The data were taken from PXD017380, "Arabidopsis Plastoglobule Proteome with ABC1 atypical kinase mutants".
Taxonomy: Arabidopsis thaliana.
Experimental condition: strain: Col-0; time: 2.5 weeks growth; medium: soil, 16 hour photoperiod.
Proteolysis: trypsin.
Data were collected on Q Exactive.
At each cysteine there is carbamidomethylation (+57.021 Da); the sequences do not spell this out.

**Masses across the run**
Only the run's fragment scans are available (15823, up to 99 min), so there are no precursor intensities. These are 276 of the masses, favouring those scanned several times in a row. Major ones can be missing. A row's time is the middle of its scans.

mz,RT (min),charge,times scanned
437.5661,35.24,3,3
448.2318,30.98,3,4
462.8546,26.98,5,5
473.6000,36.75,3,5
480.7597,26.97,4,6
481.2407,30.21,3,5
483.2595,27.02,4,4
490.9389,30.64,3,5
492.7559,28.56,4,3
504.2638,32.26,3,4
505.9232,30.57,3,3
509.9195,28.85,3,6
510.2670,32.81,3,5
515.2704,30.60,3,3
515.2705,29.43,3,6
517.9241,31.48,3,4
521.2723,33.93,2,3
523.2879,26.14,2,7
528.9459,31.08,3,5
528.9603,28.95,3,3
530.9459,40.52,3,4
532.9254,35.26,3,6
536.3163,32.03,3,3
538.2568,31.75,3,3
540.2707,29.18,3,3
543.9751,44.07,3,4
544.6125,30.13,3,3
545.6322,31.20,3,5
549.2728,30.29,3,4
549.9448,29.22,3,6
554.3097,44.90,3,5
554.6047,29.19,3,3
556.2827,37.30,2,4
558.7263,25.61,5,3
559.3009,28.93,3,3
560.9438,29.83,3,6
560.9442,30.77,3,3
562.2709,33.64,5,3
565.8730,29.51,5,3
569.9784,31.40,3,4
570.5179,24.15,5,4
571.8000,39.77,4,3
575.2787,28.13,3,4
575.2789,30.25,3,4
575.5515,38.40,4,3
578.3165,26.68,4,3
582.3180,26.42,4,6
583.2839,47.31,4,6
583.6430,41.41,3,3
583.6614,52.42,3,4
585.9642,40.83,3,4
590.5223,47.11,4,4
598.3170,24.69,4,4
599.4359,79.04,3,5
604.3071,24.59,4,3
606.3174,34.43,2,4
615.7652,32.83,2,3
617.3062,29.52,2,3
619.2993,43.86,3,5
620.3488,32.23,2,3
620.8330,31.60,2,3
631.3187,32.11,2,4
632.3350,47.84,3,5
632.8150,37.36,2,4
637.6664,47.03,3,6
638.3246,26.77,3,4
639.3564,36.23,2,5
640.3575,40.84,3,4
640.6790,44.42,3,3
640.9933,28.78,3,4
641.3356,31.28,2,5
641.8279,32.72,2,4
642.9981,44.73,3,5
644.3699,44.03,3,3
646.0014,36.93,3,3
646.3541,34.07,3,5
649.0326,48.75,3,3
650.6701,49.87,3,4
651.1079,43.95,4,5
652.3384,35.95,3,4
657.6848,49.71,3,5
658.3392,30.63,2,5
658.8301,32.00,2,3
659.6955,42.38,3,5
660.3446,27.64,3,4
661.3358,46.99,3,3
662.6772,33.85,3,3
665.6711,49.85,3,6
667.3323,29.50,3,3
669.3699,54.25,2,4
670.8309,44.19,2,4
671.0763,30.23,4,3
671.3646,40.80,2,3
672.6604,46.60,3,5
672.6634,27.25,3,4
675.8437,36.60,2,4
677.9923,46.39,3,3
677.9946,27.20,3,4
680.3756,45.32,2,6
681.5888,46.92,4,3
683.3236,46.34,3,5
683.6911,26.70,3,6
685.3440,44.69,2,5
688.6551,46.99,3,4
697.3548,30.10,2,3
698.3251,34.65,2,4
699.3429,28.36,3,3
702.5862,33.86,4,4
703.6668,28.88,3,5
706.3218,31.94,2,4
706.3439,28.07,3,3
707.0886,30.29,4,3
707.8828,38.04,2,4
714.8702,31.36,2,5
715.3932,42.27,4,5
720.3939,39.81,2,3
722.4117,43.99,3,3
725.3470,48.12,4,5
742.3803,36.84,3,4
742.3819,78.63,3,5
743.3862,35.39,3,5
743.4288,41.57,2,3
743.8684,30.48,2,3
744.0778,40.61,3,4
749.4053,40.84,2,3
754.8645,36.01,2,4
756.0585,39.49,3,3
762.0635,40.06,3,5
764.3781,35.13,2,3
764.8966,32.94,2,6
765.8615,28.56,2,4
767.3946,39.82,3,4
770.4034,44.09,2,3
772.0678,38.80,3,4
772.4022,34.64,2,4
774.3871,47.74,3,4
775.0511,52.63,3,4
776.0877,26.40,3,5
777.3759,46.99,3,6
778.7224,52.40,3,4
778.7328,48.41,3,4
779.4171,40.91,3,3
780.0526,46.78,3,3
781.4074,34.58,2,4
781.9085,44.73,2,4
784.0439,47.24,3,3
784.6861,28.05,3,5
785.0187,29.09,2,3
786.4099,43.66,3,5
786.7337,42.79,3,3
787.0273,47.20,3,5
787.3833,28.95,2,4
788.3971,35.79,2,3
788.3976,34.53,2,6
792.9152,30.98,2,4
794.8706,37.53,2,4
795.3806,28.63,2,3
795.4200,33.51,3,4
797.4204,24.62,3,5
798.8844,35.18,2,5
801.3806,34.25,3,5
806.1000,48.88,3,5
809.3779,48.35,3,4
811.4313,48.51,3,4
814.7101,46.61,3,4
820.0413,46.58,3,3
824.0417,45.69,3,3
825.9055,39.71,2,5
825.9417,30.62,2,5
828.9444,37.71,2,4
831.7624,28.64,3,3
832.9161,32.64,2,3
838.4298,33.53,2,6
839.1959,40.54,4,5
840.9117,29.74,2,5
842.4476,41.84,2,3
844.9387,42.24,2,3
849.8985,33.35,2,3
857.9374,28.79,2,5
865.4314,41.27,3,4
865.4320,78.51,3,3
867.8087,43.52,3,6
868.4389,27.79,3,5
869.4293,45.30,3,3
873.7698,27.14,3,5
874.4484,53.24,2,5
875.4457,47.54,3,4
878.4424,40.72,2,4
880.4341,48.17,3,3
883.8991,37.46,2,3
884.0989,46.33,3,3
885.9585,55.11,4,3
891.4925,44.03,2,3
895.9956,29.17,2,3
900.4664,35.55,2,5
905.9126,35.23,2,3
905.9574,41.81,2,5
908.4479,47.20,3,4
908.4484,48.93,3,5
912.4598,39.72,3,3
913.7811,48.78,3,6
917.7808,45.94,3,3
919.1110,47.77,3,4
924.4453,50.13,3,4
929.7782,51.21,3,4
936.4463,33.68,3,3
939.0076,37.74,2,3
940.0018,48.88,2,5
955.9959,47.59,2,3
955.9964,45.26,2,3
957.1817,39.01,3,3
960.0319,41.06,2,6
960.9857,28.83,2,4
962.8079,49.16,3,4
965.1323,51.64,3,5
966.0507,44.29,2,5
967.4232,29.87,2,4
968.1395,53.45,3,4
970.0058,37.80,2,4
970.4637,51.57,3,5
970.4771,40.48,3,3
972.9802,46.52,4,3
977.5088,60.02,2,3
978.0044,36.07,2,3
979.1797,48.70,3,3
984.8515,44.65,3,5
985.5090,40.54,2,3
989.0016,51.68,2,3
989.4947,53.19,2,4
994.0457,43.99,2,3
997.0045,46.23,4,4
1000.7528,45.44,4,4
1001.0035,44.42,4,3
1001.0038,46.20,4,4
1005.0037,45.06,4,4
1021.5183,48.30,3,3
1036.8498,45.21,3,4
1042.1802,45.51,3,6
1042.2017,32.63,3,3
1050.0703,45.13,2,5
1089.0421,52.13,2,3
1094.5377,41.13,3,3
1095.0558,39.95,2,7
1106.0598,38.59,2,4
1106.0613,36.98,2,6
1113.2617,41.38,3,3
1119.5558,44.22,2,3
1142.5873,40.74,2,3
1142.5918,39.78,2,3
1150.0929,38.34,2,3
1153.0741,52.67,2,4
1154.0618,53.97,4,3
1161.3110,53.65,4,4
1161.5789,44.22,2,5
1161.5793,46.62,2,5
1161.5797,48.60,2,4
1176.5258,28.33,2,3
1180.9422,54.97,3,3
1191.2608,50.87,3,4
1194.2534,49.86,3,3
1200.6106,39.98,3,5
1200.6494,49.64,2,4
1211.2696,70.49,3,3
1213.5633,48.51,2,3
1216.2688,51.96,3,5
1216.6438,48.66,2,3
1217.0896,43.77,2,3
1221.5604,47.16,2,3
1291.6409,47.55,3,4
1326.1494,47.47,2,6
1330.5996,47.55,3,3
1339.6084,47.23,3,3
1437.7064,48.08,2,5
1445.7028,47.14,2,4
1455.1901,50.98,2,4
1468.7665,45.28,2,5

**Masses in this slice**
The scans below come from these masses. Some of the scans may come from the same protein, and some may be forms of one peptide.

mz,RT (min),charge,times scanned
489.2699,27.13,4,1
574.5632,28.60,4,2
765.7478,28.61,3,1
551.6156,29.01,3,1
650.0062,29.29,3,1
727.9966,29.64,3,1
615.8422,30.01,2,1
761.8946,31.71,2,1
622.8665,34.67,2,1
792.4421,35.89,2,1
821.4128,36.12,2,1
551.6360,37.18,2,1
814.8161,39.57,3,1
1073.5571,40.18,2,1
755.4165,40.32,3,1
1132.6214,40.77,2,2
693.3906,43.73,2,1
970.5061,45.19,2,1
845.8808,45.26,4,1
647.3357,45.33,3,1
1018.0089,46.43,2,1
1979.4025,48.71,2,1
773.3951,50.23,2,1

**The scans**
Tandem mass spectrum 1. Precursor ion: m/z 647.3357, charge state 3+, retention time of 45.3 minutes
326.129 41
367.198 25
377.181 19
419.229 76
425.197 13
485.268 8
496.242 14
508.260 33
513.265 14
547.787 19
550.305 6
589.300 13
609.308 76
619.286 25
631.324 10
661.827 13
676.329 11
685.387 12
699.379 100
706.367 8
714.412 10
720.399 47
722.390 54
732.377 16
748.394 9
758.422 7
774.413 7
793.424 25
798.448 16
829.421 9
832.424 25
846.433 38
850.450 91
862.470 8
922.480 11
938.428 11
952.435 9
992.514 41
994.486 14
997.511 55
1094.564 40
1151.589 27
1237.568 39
Identified fragments: 508.26 y4, 609.31 y5 +T, 722.39 y6 +L, 793.42 y7 +A, 850.45 y8 +G, 997.51 y9 +F, 1094.56 y10 +P, 547.79 y10^2, 1151.59 y11 +G, 513.27 b5, 676.33 b6 +Y, 846.43 b8 +LG, 832.42 y8-H2O, 496.24 b5-NH3, 829.42 b8-NH3
Peptide: IENGVYLGPFGALTFEGR (confidence 99%)
Source protein: hypothetical protein (AT9943_LOCUS1560, A0A7G2DXL7)

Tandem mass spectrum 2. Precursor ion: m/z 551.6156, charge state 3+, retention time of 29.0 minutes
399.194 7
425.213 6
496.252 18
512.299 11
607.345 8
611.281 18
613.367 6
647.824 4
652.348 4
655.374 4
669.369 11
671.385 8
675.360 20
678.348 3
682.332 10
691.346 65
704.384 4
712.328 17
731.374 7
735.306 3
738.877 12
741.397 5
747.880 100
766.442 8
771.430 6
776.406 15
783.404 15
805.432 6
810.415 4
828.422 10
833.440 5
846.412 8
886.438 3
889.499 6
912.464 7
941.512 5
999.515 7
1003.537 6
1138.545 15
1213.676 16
Identified fragments: 425.21 y3 +YSR, 496.25 y4 +A, 611.28 y5 +D, 712.33 y6 +T, 1138.55 y10, 647.82 y11^2 +R, 691.35 y12^2 +S, 747.88 y13^2 +I, 783.40 y14^2 +A, 741.40 b7, 828.42 b8 +S, 941.51 b9 +L, 682.33 y12-H2O^2, 738.88 y13-H2O^2, 810.42 b8-H2O
Peptide: SAISRPESLTDAYSR (confidence 99%)
Source protein: PRA1 family protein B3 (PRA1B3, Q9FLB6)
Probably mixed in: IAEKPLNLTYIHSR, 3+, precursor 552.32. Ions: 512.30 y4, 675.36 y5, 776.41 y6, 1003.54 y8, 1213.68 y10

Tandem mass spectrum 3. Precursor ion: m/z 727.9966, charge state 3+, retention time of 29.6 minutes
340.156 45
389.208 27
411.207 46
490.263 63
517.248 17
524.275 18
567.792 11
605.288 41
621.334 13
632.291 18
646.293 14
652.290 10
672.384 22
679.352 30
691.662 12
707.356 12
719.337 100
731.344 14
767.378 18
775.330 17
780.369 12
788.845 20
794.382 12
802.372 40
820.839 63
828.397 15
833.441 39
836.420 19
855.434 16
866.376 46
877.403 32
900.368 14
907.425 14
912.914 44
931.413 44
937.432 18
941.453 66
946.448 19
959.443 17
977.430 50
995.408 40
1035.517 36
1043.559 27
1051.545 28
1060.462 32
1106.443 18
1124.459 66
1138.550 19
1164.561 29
Identified fragments: 389.21 y3 +VDR, 490.26 y4 +T, 605.29 y5 +D, 719.34 y6 +N, 866.38 y7 +M[Oxidation], 995.41 y8 +E, 1124.46 y9 +E, 820.84 y13^2, 877.40 y14^2 +I, 912.91 y15^2 +A, 977.43 y16^2 +E, 959.44 b8, 802.37 y7-CH4SO, 931.41 y8-CH4SO, 1060.46 y9-CH4SO, 1106.44 y9-H2O, 788.85 y13-CH4SO^2, 340.16 b3-H2O, 524.28 b5-H2O, 941.45 b8-H2O, 517.25 internal KD[Methyl]CV
Peptide: EVEAIKD[Methyl]CVEEM[Oxidation]NDTVDR (confidence 50%); or EVEAIK[Methyl]DCVEEM[Oxidation]NDTVDR (confidence 40%)
Same sequence; the site is what is uncertain.
Source protein: Ripening-related protein-like (Q8L8T0)

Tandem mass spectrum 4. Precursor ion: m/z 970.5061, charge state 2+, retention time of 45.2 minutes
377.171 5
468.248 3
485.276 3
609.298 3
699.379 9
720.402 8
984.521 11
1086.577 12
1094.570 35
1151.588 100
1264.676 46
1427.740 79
The same neutral mass as scan 1, in a different charge state and at about the same time. The peaks in common include scan 1's y5, y10 and y11.
Identified fragments: 609.30 y5, 1094.57 y10, 1151.59 y11 +G, 1264.68 y12 +L, 1427.74 y13 +Y
Peptide: IENGVYLGPFGALTFEGR (confidence 90%)
Source protein: hypothetical protein (AT9943_LOCUS1560, A0A7G2DXL7)

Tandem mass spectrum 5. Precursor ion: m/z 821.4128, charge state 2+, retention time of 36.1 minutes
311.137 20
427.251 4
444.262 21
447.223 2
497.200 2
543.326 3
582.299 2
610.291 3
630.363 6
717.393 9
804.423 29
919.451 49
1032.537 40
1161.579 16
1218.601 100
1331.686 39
Identified fragments: 444.26 y4, 543.33 y5 +V, 630.36 y6 +S, 717.39 y7 +S, 804.42 y8 +S, 919.45 y9 +D, 1032.54 y10 +I, 1161.58 y11 +E, 1218.60 y12 +G, 1331.69 y13 +I, 311.14 b2 +YF, 610.29 b5 +IGE, 582.30 a5, 447.22 internal FIGE
Peptide: YFIGEIDSSSVPATR (confidence 99%)
Source protein: Cytochrome b5 isoform E (CYTB5-E, Q42342)

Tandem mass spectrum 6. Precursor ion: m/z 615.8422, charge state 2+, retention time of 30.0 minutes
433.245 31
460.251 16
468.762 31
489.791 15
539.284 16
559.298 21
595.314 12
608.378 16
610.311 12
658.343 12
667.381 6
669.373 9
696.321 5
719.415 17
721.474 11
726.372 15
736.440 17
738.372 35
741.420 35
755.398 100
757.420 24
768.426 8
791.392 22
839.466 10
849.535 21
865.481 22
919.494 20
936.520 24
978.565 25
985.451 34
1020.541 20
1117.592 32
Identified fragments: 791.39 y7, 919.49 y8 +K, 460.25 y8^2, 1020.54 y9 +T, 1117.59 y10 +P, 559.30 y10^2, 608.38 b6, 721.47 b7 +L, 849.54 b8 +Q, 978.57 b9 +E, 489.79 b9^2, 539.28 internal PALQE
Peptide: IPTKPALQEAY (confidence 99%)
Source protein: Translocon-associated protein subunit beta (AXX17_At5g13480, A0A178UED6)

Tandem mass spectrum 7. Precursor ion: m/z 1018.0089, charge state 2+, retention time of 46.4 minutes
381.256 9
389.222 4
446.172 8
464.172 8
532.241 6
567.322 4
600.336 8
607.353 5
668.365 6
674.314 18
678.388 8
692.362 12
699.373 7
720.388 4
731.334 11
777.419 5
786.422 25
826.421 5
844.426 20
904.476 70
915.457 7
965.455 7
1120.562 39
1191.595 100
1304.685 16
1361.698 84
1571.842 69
Identified fragments: 607.35 y5, 678.39 y6 +A, 904.48 y8 +PE, 1120.56 y10 +TD, 1191.60 y11 +A, 1304.69 y12 +L, 1361.70 y13 +G, 1571.84 y15 +PL, 786.42 y15^2, 464.17 b5, 674.31 b7 +PL, 731.33 b8 +G, 844.43 b9 +L, 915.46 b10 +A, 777.42 y15-H2O^2, 446.17 b5-H2O, 826.42 b9-H2O
Peptide: GGSFDPLGLATDPEAFAELK (confidence 90%)
Source protein: Chlorophyll a-b binding protein 2, chloroplastic (LHCB1.1, P0CJ48) (or a close relative)

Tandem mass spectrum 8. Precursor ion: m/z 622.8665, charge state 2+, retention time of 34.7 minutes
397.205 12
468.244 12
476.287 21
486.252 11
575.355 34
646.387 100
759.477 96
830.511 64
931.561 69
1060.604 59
Identified fragments: 476.29 y4, 575.36 y5 +V, 646.39 y6 +A, 759.48 y7 +I, 830.51 y8 +A, 931.56 y9 +T, 1060.60 y10 +E, 486.25 b5, 397.21 b4-H2O, 468.24 b5-H2O
Peptide: LAETAIAVTLSR (confidence 99%)
Source protein: Ripening-related protein-like (Q8L8T0)

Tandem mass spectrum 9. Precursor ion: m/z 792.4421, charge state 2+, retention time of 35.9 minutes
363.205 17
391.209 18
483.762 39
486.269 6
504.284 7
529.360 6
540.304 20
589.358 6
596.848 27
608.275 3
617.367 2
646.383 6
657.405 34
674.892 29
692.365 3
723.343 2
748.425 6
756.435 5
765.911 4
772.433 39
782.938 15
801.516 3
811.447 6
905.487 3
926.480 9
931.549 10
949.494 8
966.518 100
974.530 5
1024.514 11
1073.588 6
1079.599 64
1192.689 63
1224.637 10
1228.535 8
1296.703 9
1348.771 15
Identified fragments: nothing assigned
Peptide: no peptide assigned

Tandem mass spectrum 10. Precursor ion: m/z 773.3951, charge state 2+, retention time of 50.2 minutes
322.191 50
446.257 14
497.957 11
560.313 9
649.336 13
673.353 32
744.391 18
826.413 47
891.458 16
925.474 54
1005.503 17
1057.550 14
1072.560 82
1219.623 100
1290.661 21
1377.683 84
Identified fragments: 322.19 y2 +FR, 826.41 y6, 925.47 y7 +V, 1072.56 y8 +F, 1219.62 y9 +F, 1290.66 y10 +A, 1377.68 y11 +S, 649.34 internal PSAFFV
Peptide: APSAFFVFLEDFR (confidence 99%)
Source protein: High mobility group B protein 1 (HMGB1, O49595)

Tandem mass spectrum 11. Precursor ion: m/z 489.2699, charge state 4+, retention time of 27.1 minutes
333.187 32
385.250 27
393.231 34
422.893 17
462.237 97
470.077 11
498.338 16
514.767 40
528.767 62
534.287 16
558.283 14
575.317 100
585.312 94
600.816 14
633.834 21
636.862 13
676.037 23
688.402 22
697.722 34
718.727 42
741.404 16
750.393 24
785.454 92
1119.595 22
Identified fragments: 333.19 y3 +ASR, 462.24 y4 +E, 575.32 y5 +L, 688.40 y6 +L, 785.45 y7 +P, 393.23 y7^2, 528.77 b9^2, 585.31 b10^2 +L, 633.83 b11^2 +P, 422.89 b11^3
Peptide: VVEKPHNDHLPLLEASR (confidence 90%)
Source protein: a variant or close relative of hypothetical protein (AN1_LOCUS16367, A0A654FJC0)

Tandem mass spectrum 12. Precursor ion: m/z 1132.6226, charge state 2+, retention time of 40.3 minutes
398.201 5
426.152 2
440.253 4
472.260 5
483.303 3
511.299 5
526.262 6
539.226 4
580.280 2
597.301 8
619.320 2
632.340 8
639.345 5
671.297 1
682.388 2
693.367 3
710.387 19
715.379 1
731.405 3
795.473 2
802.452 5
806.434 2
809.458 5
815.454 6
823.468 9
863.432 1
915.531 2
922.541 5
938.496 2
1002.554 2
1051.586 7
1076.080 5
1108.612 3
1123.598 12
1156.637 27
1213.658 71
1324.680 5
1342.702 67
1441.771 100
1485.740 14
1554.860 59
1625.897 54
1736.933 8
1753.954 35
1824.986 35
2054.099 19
Identified fragments: 632.34 y5, 731.41 y6 +V, 802.45 y7 +A, 915.53 y8 +L, 1002.55 y9 +S, 1156.64 y11 +PG, 1213.66 y12 +G, 1342.70 y13 +E, 1441.77 y14 +V, 1554.86 y15 +I, 1625.90 y16 +A, 1753.95 y17 +Q, 1824.99 y18 +A, 2054.10 y20 +TQ, 1076.08 y21^2 +P, 440.25 b4, 639.35 b6 +AQ, 710.39 b7 +A, 823.47 b8 +I, 922.54 b9 +V, 1051.59 b10 +E, 1108.61 b11 +G, 1324.68 y13-H2O, 1736.93 y17-NH3, 693.37 b7-NH3, 682.39 a7, 795.47 a8, 526.26 internal PTQAQ, 597.30 internal PTQAQA
Peptide: IPTQAQAIVEGPGSLAVSELQR (confidence 99%)
Source protein: hypothetical protein (AN1_LOCUS16367, A0A654FJC0)

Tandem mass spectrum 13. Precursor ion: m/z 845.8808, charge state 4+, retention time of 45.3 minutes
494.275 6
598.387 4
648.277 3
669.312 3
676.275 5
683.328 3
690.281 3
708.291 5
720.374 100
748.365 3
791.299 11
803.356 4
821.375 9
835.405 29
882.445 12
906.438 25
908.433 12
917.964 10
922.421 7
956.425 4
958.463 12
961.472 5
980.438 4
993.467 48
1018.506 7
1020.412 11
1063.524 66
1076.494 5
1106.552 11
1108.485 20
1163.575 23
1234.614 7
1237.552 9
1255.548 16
Identified fragments: 494.28 y4, 720.37 y6 +PE, 835.41 y7 +D, 906.44 y8 +A, 993.47 y9 +S, 1106.55 y10 +L, 1163.58 y11 +G, 1234.61 y12 +A, 708.29 b7, 821.38 b8 +L, 922.42 b9 +T, 1108.49 b11 +GE, 1255.55 b12 +F, 690.28 b7-H2O, 803.36 b8-H2O, 1237.55 b12-H2O, 676.28 internal PGDYGW
Peptide: SGESPSYLTGEFPGDYGWDTAGLSADPETFAR (confidence 90%)
Source protein: Chlorophyll a-b binding protein 2, chloroplastic (LHCB1.1, P0CJ48) (or a close relative)

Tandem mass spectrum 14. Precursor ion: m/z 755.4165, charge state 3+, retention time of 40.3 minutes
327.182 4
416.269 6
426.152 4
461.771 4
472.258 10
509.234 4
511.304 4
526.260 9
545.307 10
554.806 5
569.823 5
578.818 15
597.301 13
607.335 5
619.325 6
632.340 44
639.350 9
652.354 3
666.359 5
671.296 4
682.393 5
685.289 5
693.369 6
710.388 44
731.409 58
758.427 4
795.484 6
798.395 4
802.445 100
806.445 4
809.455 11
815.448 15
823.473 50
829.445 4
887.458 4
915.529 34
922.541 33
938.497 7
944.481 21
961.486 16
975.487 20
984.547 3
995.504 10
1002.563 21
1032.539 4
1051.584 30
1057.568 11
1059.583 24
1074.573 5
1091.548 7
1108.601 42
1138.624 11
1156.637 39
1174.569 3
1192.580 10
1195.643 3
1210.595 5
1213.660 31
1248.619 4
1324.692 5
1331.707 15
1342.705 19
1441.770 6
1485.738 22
The same neutral mass as scan 12, at another charge and at about the same time. Shared peaks include that scan's y6, y7, y8, y9, y11, y12, y13 and y14.
Identified fragments: 545.31 y4, 632.34 y5 +S, 731.41 y6 +V, 802.45 y7 +A, 915.53 y8 +L, 1002.56 y9 +S, 1059.58 y10 +G, 1156.64 y11 +P, 578.82 y11^2, 1213.66 y12 +G, 607.34 y12^2, 1342.71 y13 +E, 1441.77 y14 +V, 639.35 b6, 710.39 b7 +A, 823.47 b8 +I, 922.54 b9 +V, 1051.58 b10 +E, 1108.60 b11 +G, 984.55 y9-H2O, 1138.62 y11-H2O, 569.82 y11-H2O^2, 1195.64 y12-H2O, 1324.69 y13-H2O, 806.45 b8-NH3, 1331.71 b14-H2O, 682.39 a7, 597.30 internal PTQAQA
Peptide: IPTQAQAIVEGPGSLAVSELQR (confidence 99%)
Source protein: hypothetical protein (AN1_LOCUS16367, A0A654FJC0)

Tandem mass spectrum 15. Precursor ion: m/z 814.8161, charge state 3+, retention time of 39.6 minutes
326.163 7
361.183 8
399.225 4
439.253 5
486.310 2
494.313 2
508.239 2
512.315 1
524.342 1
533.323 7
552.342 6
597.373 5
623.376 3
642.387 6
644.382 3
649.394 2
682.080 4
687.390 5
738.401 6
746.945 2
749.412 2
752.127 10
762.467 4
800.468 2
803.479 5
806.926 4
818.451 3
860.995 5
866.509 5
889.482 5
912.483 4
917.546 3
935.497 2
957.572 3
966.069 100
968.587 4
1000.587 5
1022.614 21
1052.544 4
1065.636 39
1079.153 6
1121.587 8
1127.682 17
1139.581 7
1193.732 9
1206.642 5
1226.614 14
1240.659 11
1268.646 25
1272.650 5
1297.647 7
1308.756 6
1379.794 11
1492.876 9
Identified fragments: 642.39 y6, 968.59 y9 +PTK, 1065.64 y10 +P, 533.32 y10^2, 1193.73 y11 +K, 597.37 y11^2, 1308.76 y12 +D, 1379.79 y13 +A, 1492.88 y14 +L, 746.95 y14^2, 803.48 y15^2 +I, 861.00 y16^2 +D, 917.55 y17^2 +L, 966.07 y18^2 +P, 1022.61 y19^2 +L, 1079.15 y20^2 +L, 1127.68 y21^2 +P, 752.13 y21^3, 399.23 b4, 512.32 b5 +L, 957.57 y18-NH3^2, 552.34 internal PLDIL, 623.38 internal PLDILA, 649.39 internal PLLPLD
Peptide: STPLLPLDILADKPPTKPLDVAK (confidence 99%)
Source protein: Translocon-associated protein subunit beta (AXX17_At5g13480, A0A178UED6)

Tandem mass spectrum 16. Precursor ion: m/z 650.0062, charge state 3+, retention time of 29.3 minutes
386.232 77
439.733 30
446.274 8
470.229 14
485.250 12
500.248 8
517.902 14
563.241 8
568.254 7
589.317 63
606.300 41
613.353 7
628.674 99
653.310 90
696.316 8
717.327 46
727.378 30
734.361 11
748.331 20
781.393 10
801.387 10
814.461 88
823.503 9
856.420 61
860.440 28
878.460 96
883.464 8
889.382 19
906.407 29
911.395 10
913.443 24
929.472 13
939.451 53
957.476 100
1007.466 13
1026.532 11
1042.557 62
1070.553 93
Identified fragments: 653.31 y5, 878.46 y7 +PK, 439.73 y7^2, 485.25 b4, 727.38 b6 +LE, 856.42 b7 +E, 957.48 b8 +T, 1070.55 b9 +L, 814.46 y7-CH4SO, 939.45 b8-H2O, 470.23 b8-H2O^2, 929.47 a8, 1042.56 a9, 628.67 parent-CH4SO^3
Peptide: VRNDLEETLPKPYM[Oxidation]AR (confidence 90%)
Source protein: Probable peroxygenase 3 (PXG3, O22788)

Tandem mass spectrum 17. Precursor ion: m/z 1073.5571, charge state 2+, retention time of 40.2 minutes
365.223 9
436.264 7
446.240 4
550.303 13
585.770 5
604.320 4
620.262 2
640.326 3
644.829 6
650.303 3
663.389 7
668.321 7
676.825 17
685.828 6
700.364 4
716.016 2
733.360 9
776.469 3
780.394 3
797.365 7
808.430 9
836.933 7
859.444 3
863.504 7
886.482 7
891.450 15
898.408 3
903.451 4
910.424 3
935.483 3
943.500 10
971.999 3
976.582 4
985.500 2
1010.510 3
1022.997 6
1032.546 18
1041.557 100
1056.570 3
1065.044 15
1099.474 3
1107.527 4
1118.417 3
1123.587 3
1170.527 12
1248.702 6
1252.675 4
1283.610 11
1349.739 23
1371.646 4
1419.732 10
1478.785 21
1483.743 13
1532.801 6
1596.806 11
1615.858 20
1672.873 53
Identified fragments: 365.22 y3 +FAK, 436.26 y4 +A, 550.30 y5 +N, 663.39 y6 +I, 776.47 y7 +L, 863.50 y8 +S, 976.58 y9 +L, 1248.70 y12 +SNA, 1349.74 y13 +T, 1478.79 y14 +E, 1615.86 y15 +H, 808.43 y15^2, 1672.87 y16 +G, 836.93 y16^2, 886.48 y17^2 +V, 943.50 y18^2 +N, 668.32 b6, 797.37 b7 +E, 898.41 b8 +T, 1099.47 b10 +SN, 1170.53 b11 +A, 585.77 b11^2, 1283.61 b12 +L, 685.83 b13^2 +S, 1483.74 b14 +L, 1596.81 b15 +I, 891.45 b17^2 +NA, 604.32 b6-CH4SO, 650.30 b6-H2O, 676.83 b13-H2O^2, 1419.73 b14-CH4SO, 733.36 b14-H2O^2, 640.33 a6, 1041.56 parent-CH4SO^2, 1065.04 parent-NH3^2, 446.24 internal INAF
Peptide: IM[Oxidation]NVGHETSNALSLINAFAK (confidence 99%)
Source protein: Ripening-related protein-like (Q8L8T0)

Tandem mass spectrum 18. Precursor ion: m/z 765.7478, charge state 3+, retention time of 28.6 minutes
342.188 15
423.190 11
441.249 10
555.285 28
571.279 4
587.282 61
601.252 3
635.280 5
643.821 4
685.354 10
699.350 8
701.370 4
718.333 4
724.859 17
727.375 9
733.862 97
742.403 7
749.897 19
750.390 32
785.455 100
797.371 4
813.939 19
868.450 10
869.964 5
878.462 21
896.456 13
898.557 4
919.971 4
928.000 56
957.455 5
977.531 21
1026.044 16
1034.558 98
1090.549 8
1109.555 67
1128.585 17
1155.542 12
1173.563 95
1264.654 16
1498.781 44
Identified fragments: 785.46 y7, 1264.65 y11, 701.37 y12^2 +H, 1498.78 y13 +P, 749.90 y13^2, 813.94 y14^2 +K, 878.46 y15^2 +E, 928.00 y16^2 +V, 977.53 y17^2 +V, 1034.56 y18^2 +N, 441.25 b4, 699.35 b12^2, 869.96 y15-NH3^2, 1026.04 y18-NH3^2, 1128.59 b10-NH3, 601.25 internal PHNDH
Peptide: VQNVVEKPHNDHLPLLEASR (confidence 99%)
Source protein: a variant or close relative of hypothetical protein (AN1_LOCUS16367, A0A654FJC0)

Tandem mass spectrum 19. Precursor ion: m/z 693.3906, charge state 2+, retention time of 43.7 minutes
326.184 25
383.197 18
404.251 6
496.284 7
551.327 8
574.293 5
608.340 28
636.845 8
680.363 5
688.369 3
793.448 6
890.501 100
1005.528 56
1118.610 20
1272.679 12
Identified fragments: 404.25 y4, 551.33 y5 +F, 680.36 y6 +E, 793.45 y7 +L, 890.50 y8 +P, 1005.53 y9 +D, 1118.61 y10 +L, 608.34 y11^2 +P, 1272.68 y12 +G, 636.85 y12^2, 496.28 b5, 574.29 internal PLEFS
Peptide: IGPLDPLEFSLGK (confidence 99%)
Source protein: hypothetical protein (AT9943_LOCUS1560, A0A7G2DXL7)

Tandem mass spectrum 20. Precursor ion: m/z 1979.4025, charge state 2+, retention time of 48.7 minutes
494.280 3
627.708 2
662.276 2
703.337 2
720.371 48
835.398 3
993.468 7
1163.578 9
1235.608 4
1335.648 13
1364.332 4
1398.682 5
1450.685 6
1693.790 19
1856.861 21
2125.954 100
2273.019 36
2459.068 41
Against scan 13, the neutral mass is about 577.30 Da heavier. Shared peaks include that scan's y4, y6, y7, y9 and y11. Shifted by that mass: that scan's b8 to 1398.68 (b13 here).
Identified fragments: 494.28 y4, 720.37 y6 +PE, 835.40 y7 +D, 993.47 y9 +SA, 1163.58 y11 +GL, 1335.65 y13 +TA, 1450.69 y14 +D, 1693.79 y16 +GW, 1856.86 y17 +Y, 2125.95 y20 +PGD, 2273.02 y21 +F, 2459.07 y23 +GE, 1398.68 b13, 703.34 y6-NH3
Peptide: YLGPFSGESPSYLTGEFPGDYGWDTAGLSADPETFAR (confidence 90%)
Source protein: Chlorophyll a-b binding protein 2, chloroplastic (LHCB1.1, P0CJ48) (or a close relative)

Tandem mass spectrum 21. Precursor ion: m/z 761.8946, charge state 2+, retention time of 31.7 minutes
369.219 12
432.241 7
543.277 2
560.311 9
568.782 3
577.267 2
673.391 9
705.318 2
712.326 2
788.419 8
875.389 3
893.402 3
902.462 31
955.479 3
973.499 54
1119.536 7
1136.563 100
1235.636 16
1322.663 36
Identified fragments: 560.31 y5, 673.39 y6 +I, 788.42 y7 +D, 902.46 y8 +N, 973.50 y9 +A, 1136.56 y10 +Y, 568.78 y10^2, 1235.64 y11 +V, 1322.66 y12 +S, 543.28 y5-NH3, 1119.54 y10-NH3, 369.22 b4-H2O
Peptide: SLSVYANDIQTSPK (confidence 99%)
Source protein: Ripening-related protein-like (Q8L8T0)

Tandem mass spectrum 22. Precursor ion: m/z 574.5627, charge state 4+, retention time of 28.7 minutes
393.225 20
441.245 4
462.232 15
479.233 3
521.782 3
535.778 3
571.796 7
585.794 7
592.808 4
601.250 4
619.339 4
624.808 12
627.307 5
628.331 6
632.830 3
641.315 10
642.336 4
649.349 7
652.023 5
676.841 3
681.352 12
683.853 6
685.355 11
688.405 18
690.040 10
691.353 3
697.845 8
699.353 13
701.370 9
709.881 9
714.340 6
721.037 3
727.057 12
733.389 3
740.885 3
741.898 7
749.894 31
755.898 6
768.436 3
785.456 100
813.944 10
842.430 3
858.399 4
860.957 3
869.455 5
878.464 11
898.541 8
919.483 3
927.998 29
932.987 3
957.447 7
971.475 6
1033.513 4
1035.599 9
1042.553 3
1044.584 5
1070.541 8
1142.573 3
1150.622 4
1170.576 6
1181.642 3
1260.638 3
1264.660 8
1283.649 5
Same neutral mass as scan 18, at another charge and at about the same time. Shared peaks include scan 18's b12^2, y7, y11, y12^2, y13^2, y14^2, y15^2 and y16^2.
Identified fragments: 462.23 y4, 688.41 y6 +LL, 785.46 y7 +P, 393.23 y7^2, 898.54 y8 +L, 1035.60 y9 +H, 1150.62 y10 +D, 1264.66 y11 +N, 632.83 y11^2, 701.37 y12^2 +H, 749.89 y13^2 +P, 813.94 y14^2 +K, 878.46 y15^2 +E, 928.00 y16^2 +V, 652.02 y17^3 +V, 690.04 y18^3 +N, 441.25 b4, 1260.64 b11, 699.35 b12^2 +H, 755.90 b13^2 +L, 860.96 b15^2 +PL, 768.44 y7-NH3, 740.89 y13-H2O^2, 869.46 y15-H2O^2, 919.48 y16-NH3^2, 601.25 internal PHNDH
Peptide: VQNVVEKPHNDHLPLLEASR (confidence 99%)
Source protein: a variant or close relative of hypothetical protein (AN1_LOCUS16367, A0A654FJC0)

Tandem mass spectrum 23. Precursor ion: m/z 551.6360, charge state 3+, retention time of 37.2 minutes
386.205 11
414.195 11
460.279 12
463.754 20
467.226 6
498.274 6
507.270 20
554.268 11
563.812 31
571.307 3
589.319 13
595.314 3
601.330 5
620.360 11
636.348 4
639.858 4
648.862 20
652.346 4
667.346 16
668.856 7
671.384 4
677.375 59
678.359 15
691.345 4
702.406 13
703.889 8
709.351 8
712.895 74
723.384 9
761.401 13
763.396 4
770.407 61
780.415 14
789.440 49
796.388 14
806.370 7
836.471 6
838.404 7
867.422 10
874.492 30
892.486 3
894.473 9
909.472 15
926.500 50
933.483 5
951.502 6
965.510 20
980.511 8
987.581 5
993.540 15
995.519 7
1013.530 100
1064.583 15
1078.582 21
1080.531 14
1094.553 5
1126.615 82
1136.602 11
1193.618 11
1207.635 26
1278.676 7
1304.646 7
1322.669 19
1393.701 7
Identified fragments: 460.28 y4, 589.32 y5 +E, 702.41 y6 +I, 789.44 y7 +S, 926.50 y8 +H, 463.75 y8^2, 1013.53 y9 +S, 507.27 y9^2, 1126.62 y10 +L, 563.81 y10^2, 620.36 y11^2 +I, 648.86 y12^2 +G, 677.38 y13^2 +G, 712.90 y14^2 +A, 770.41 y15^2 +D, 951.50 b10, 1064.58 b11 +I, 1193.62 b12 +E, 571.31 y5-H2O, 909.47 y8-NH3, 995.52 y9-H2O, 639.86 y12-H2O^2, 668.86 y13-NH3^2, 703.89 y14-H2O^2, 761.40 y15-H2O^2, 933.48 b10-H2O, 467.23 internal HSIE
Peptide: LDAGGILSHSIELEAK (confidence 99%)
Source protein: Translocon-associated protein subunit beta (AXX17_At5g13480, A0A178UED6)

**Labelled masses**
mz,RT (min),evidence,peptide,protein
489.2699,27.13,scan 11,VVEKPHNDHLPLLEASR,a variant or close relative of hypothetical protein (A0A654FJC0)
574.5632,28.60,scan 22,VQNVVEKPHNDHLPLLEASR,a variant or close relative of hypothetical protein (A0A654FJC0)
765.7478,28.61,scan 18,VQNVVEKPHNDHLPLLEASR,a variant or close relative of hypothetical protein (A0A654FJC0)
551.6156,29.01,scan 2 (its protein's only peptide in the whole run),SAISRPESLTDAYSR,PRA1B3 (rests on one peptide)
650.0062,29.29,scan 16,VRNDLEETLPKPYM[Oxidation]AR,PXG3
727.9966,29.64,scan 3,EVEAIKD[Methyl]CVEEM[Oxidation]NDTVDR (site uncertain),Ripening-related protein-like (Q8L8T0)
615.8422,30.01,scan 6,IPTKPALQEAY,Translocon-associated protein subunit beta (A0A178UED6)
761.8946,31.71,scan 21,SLSVYANDIQTSPK,Ripening-related protein-like (Q8L8T0)
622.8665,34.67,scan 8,LAETAIAVTLSR,Ripening-related protein-like (Q8L8T0)
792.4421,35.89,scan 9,unknown,-
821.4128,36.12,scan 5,YFIGEIDSSSVPATR,CYTB5-E
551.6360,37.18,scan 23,LDAGGILSHSIELEAK,Translocon-associated protein subunit beta (A0A178UED6)
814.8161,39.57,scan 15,STPLLPLDILADKPPTKPLDVAK,Translocon-associated protein subunit beta (A0A178UED6)
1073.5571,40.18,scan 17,IM[Oxidation]NVGHETSNALSLINAFAK,Ripening-related protein-like (Q8L8T0)
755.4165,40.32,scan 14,IPTQAQAIVEGPGSLAVSELQR,hypothetical protein (A0A654FJC0)
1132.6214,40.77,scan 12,IPTQAQAIVEGPGSLAVSELQR,hypothetical protein (A0A654FJC0)
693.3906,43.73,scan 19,IGPLDPLEFSLGK,hypothetical protein (A0A7G2DXL7)
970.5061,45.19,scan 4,IENGVYLGPFGALTFEGR,hypothetical protein (A0A7G2DXL7)
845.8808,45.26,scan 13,SGESPSYLTGEFPGDYGWDTAGLSADPETFAR,LHCB1.1 (or a close relative)
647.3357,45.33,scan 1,IENGVYLGPFGALTFEGR,hypothetical protein (A0A7G2DXL7)
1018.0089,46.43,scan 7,GGSFDPLGLATDPEAFAELK,LHCB1.1 (or a close relative)
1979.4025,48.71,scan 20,YLGPFSGESPSYLTGEFPGDYGWDTAGLSADPETFAR,LHCB1.1 (or a close relative)
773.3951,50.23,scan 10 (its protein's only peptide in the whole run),APSAFFVFLEDFR,HMGB1 (rests on one peptide)

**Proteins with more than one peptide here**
- Scans 1, 4 and 19: 2 peptides of hypothetical protein (AT9943_LOCUS1560, A0A7G2DXL7). These scans cover residues 133-150 and 169-181 of its 423 residues.
- Scans 3, 8, 17 and 21: 4 peptides of Ripening-related protein-like (Q8L8T0). These scans cover residues 55-68, 70-81, 102-119 and 181-200 of its 202 residues.
- Scans 6, 15 and 23: 3 peptides of Translocon-associated protein subunit beta (AXX17_At5g13480, A0A178UED6). These scans cover residues 92-107 and 123-156 of its 195 residues.
- Scans 7, 13 and 20: 3 peptides of Chlorophyll a-b binding protein 2, chloroplastic (LHCB1.1, P0CJ48). These scans cover residues 58-94 and 193-212 of its 267 residues. Each could also come from a close relative.
- Scans 11, 12, 14, 18 and 22: 3 peptides of hypothetical protein (AN1_LOCUS16367, A0A654FJC0) or of its close relatives.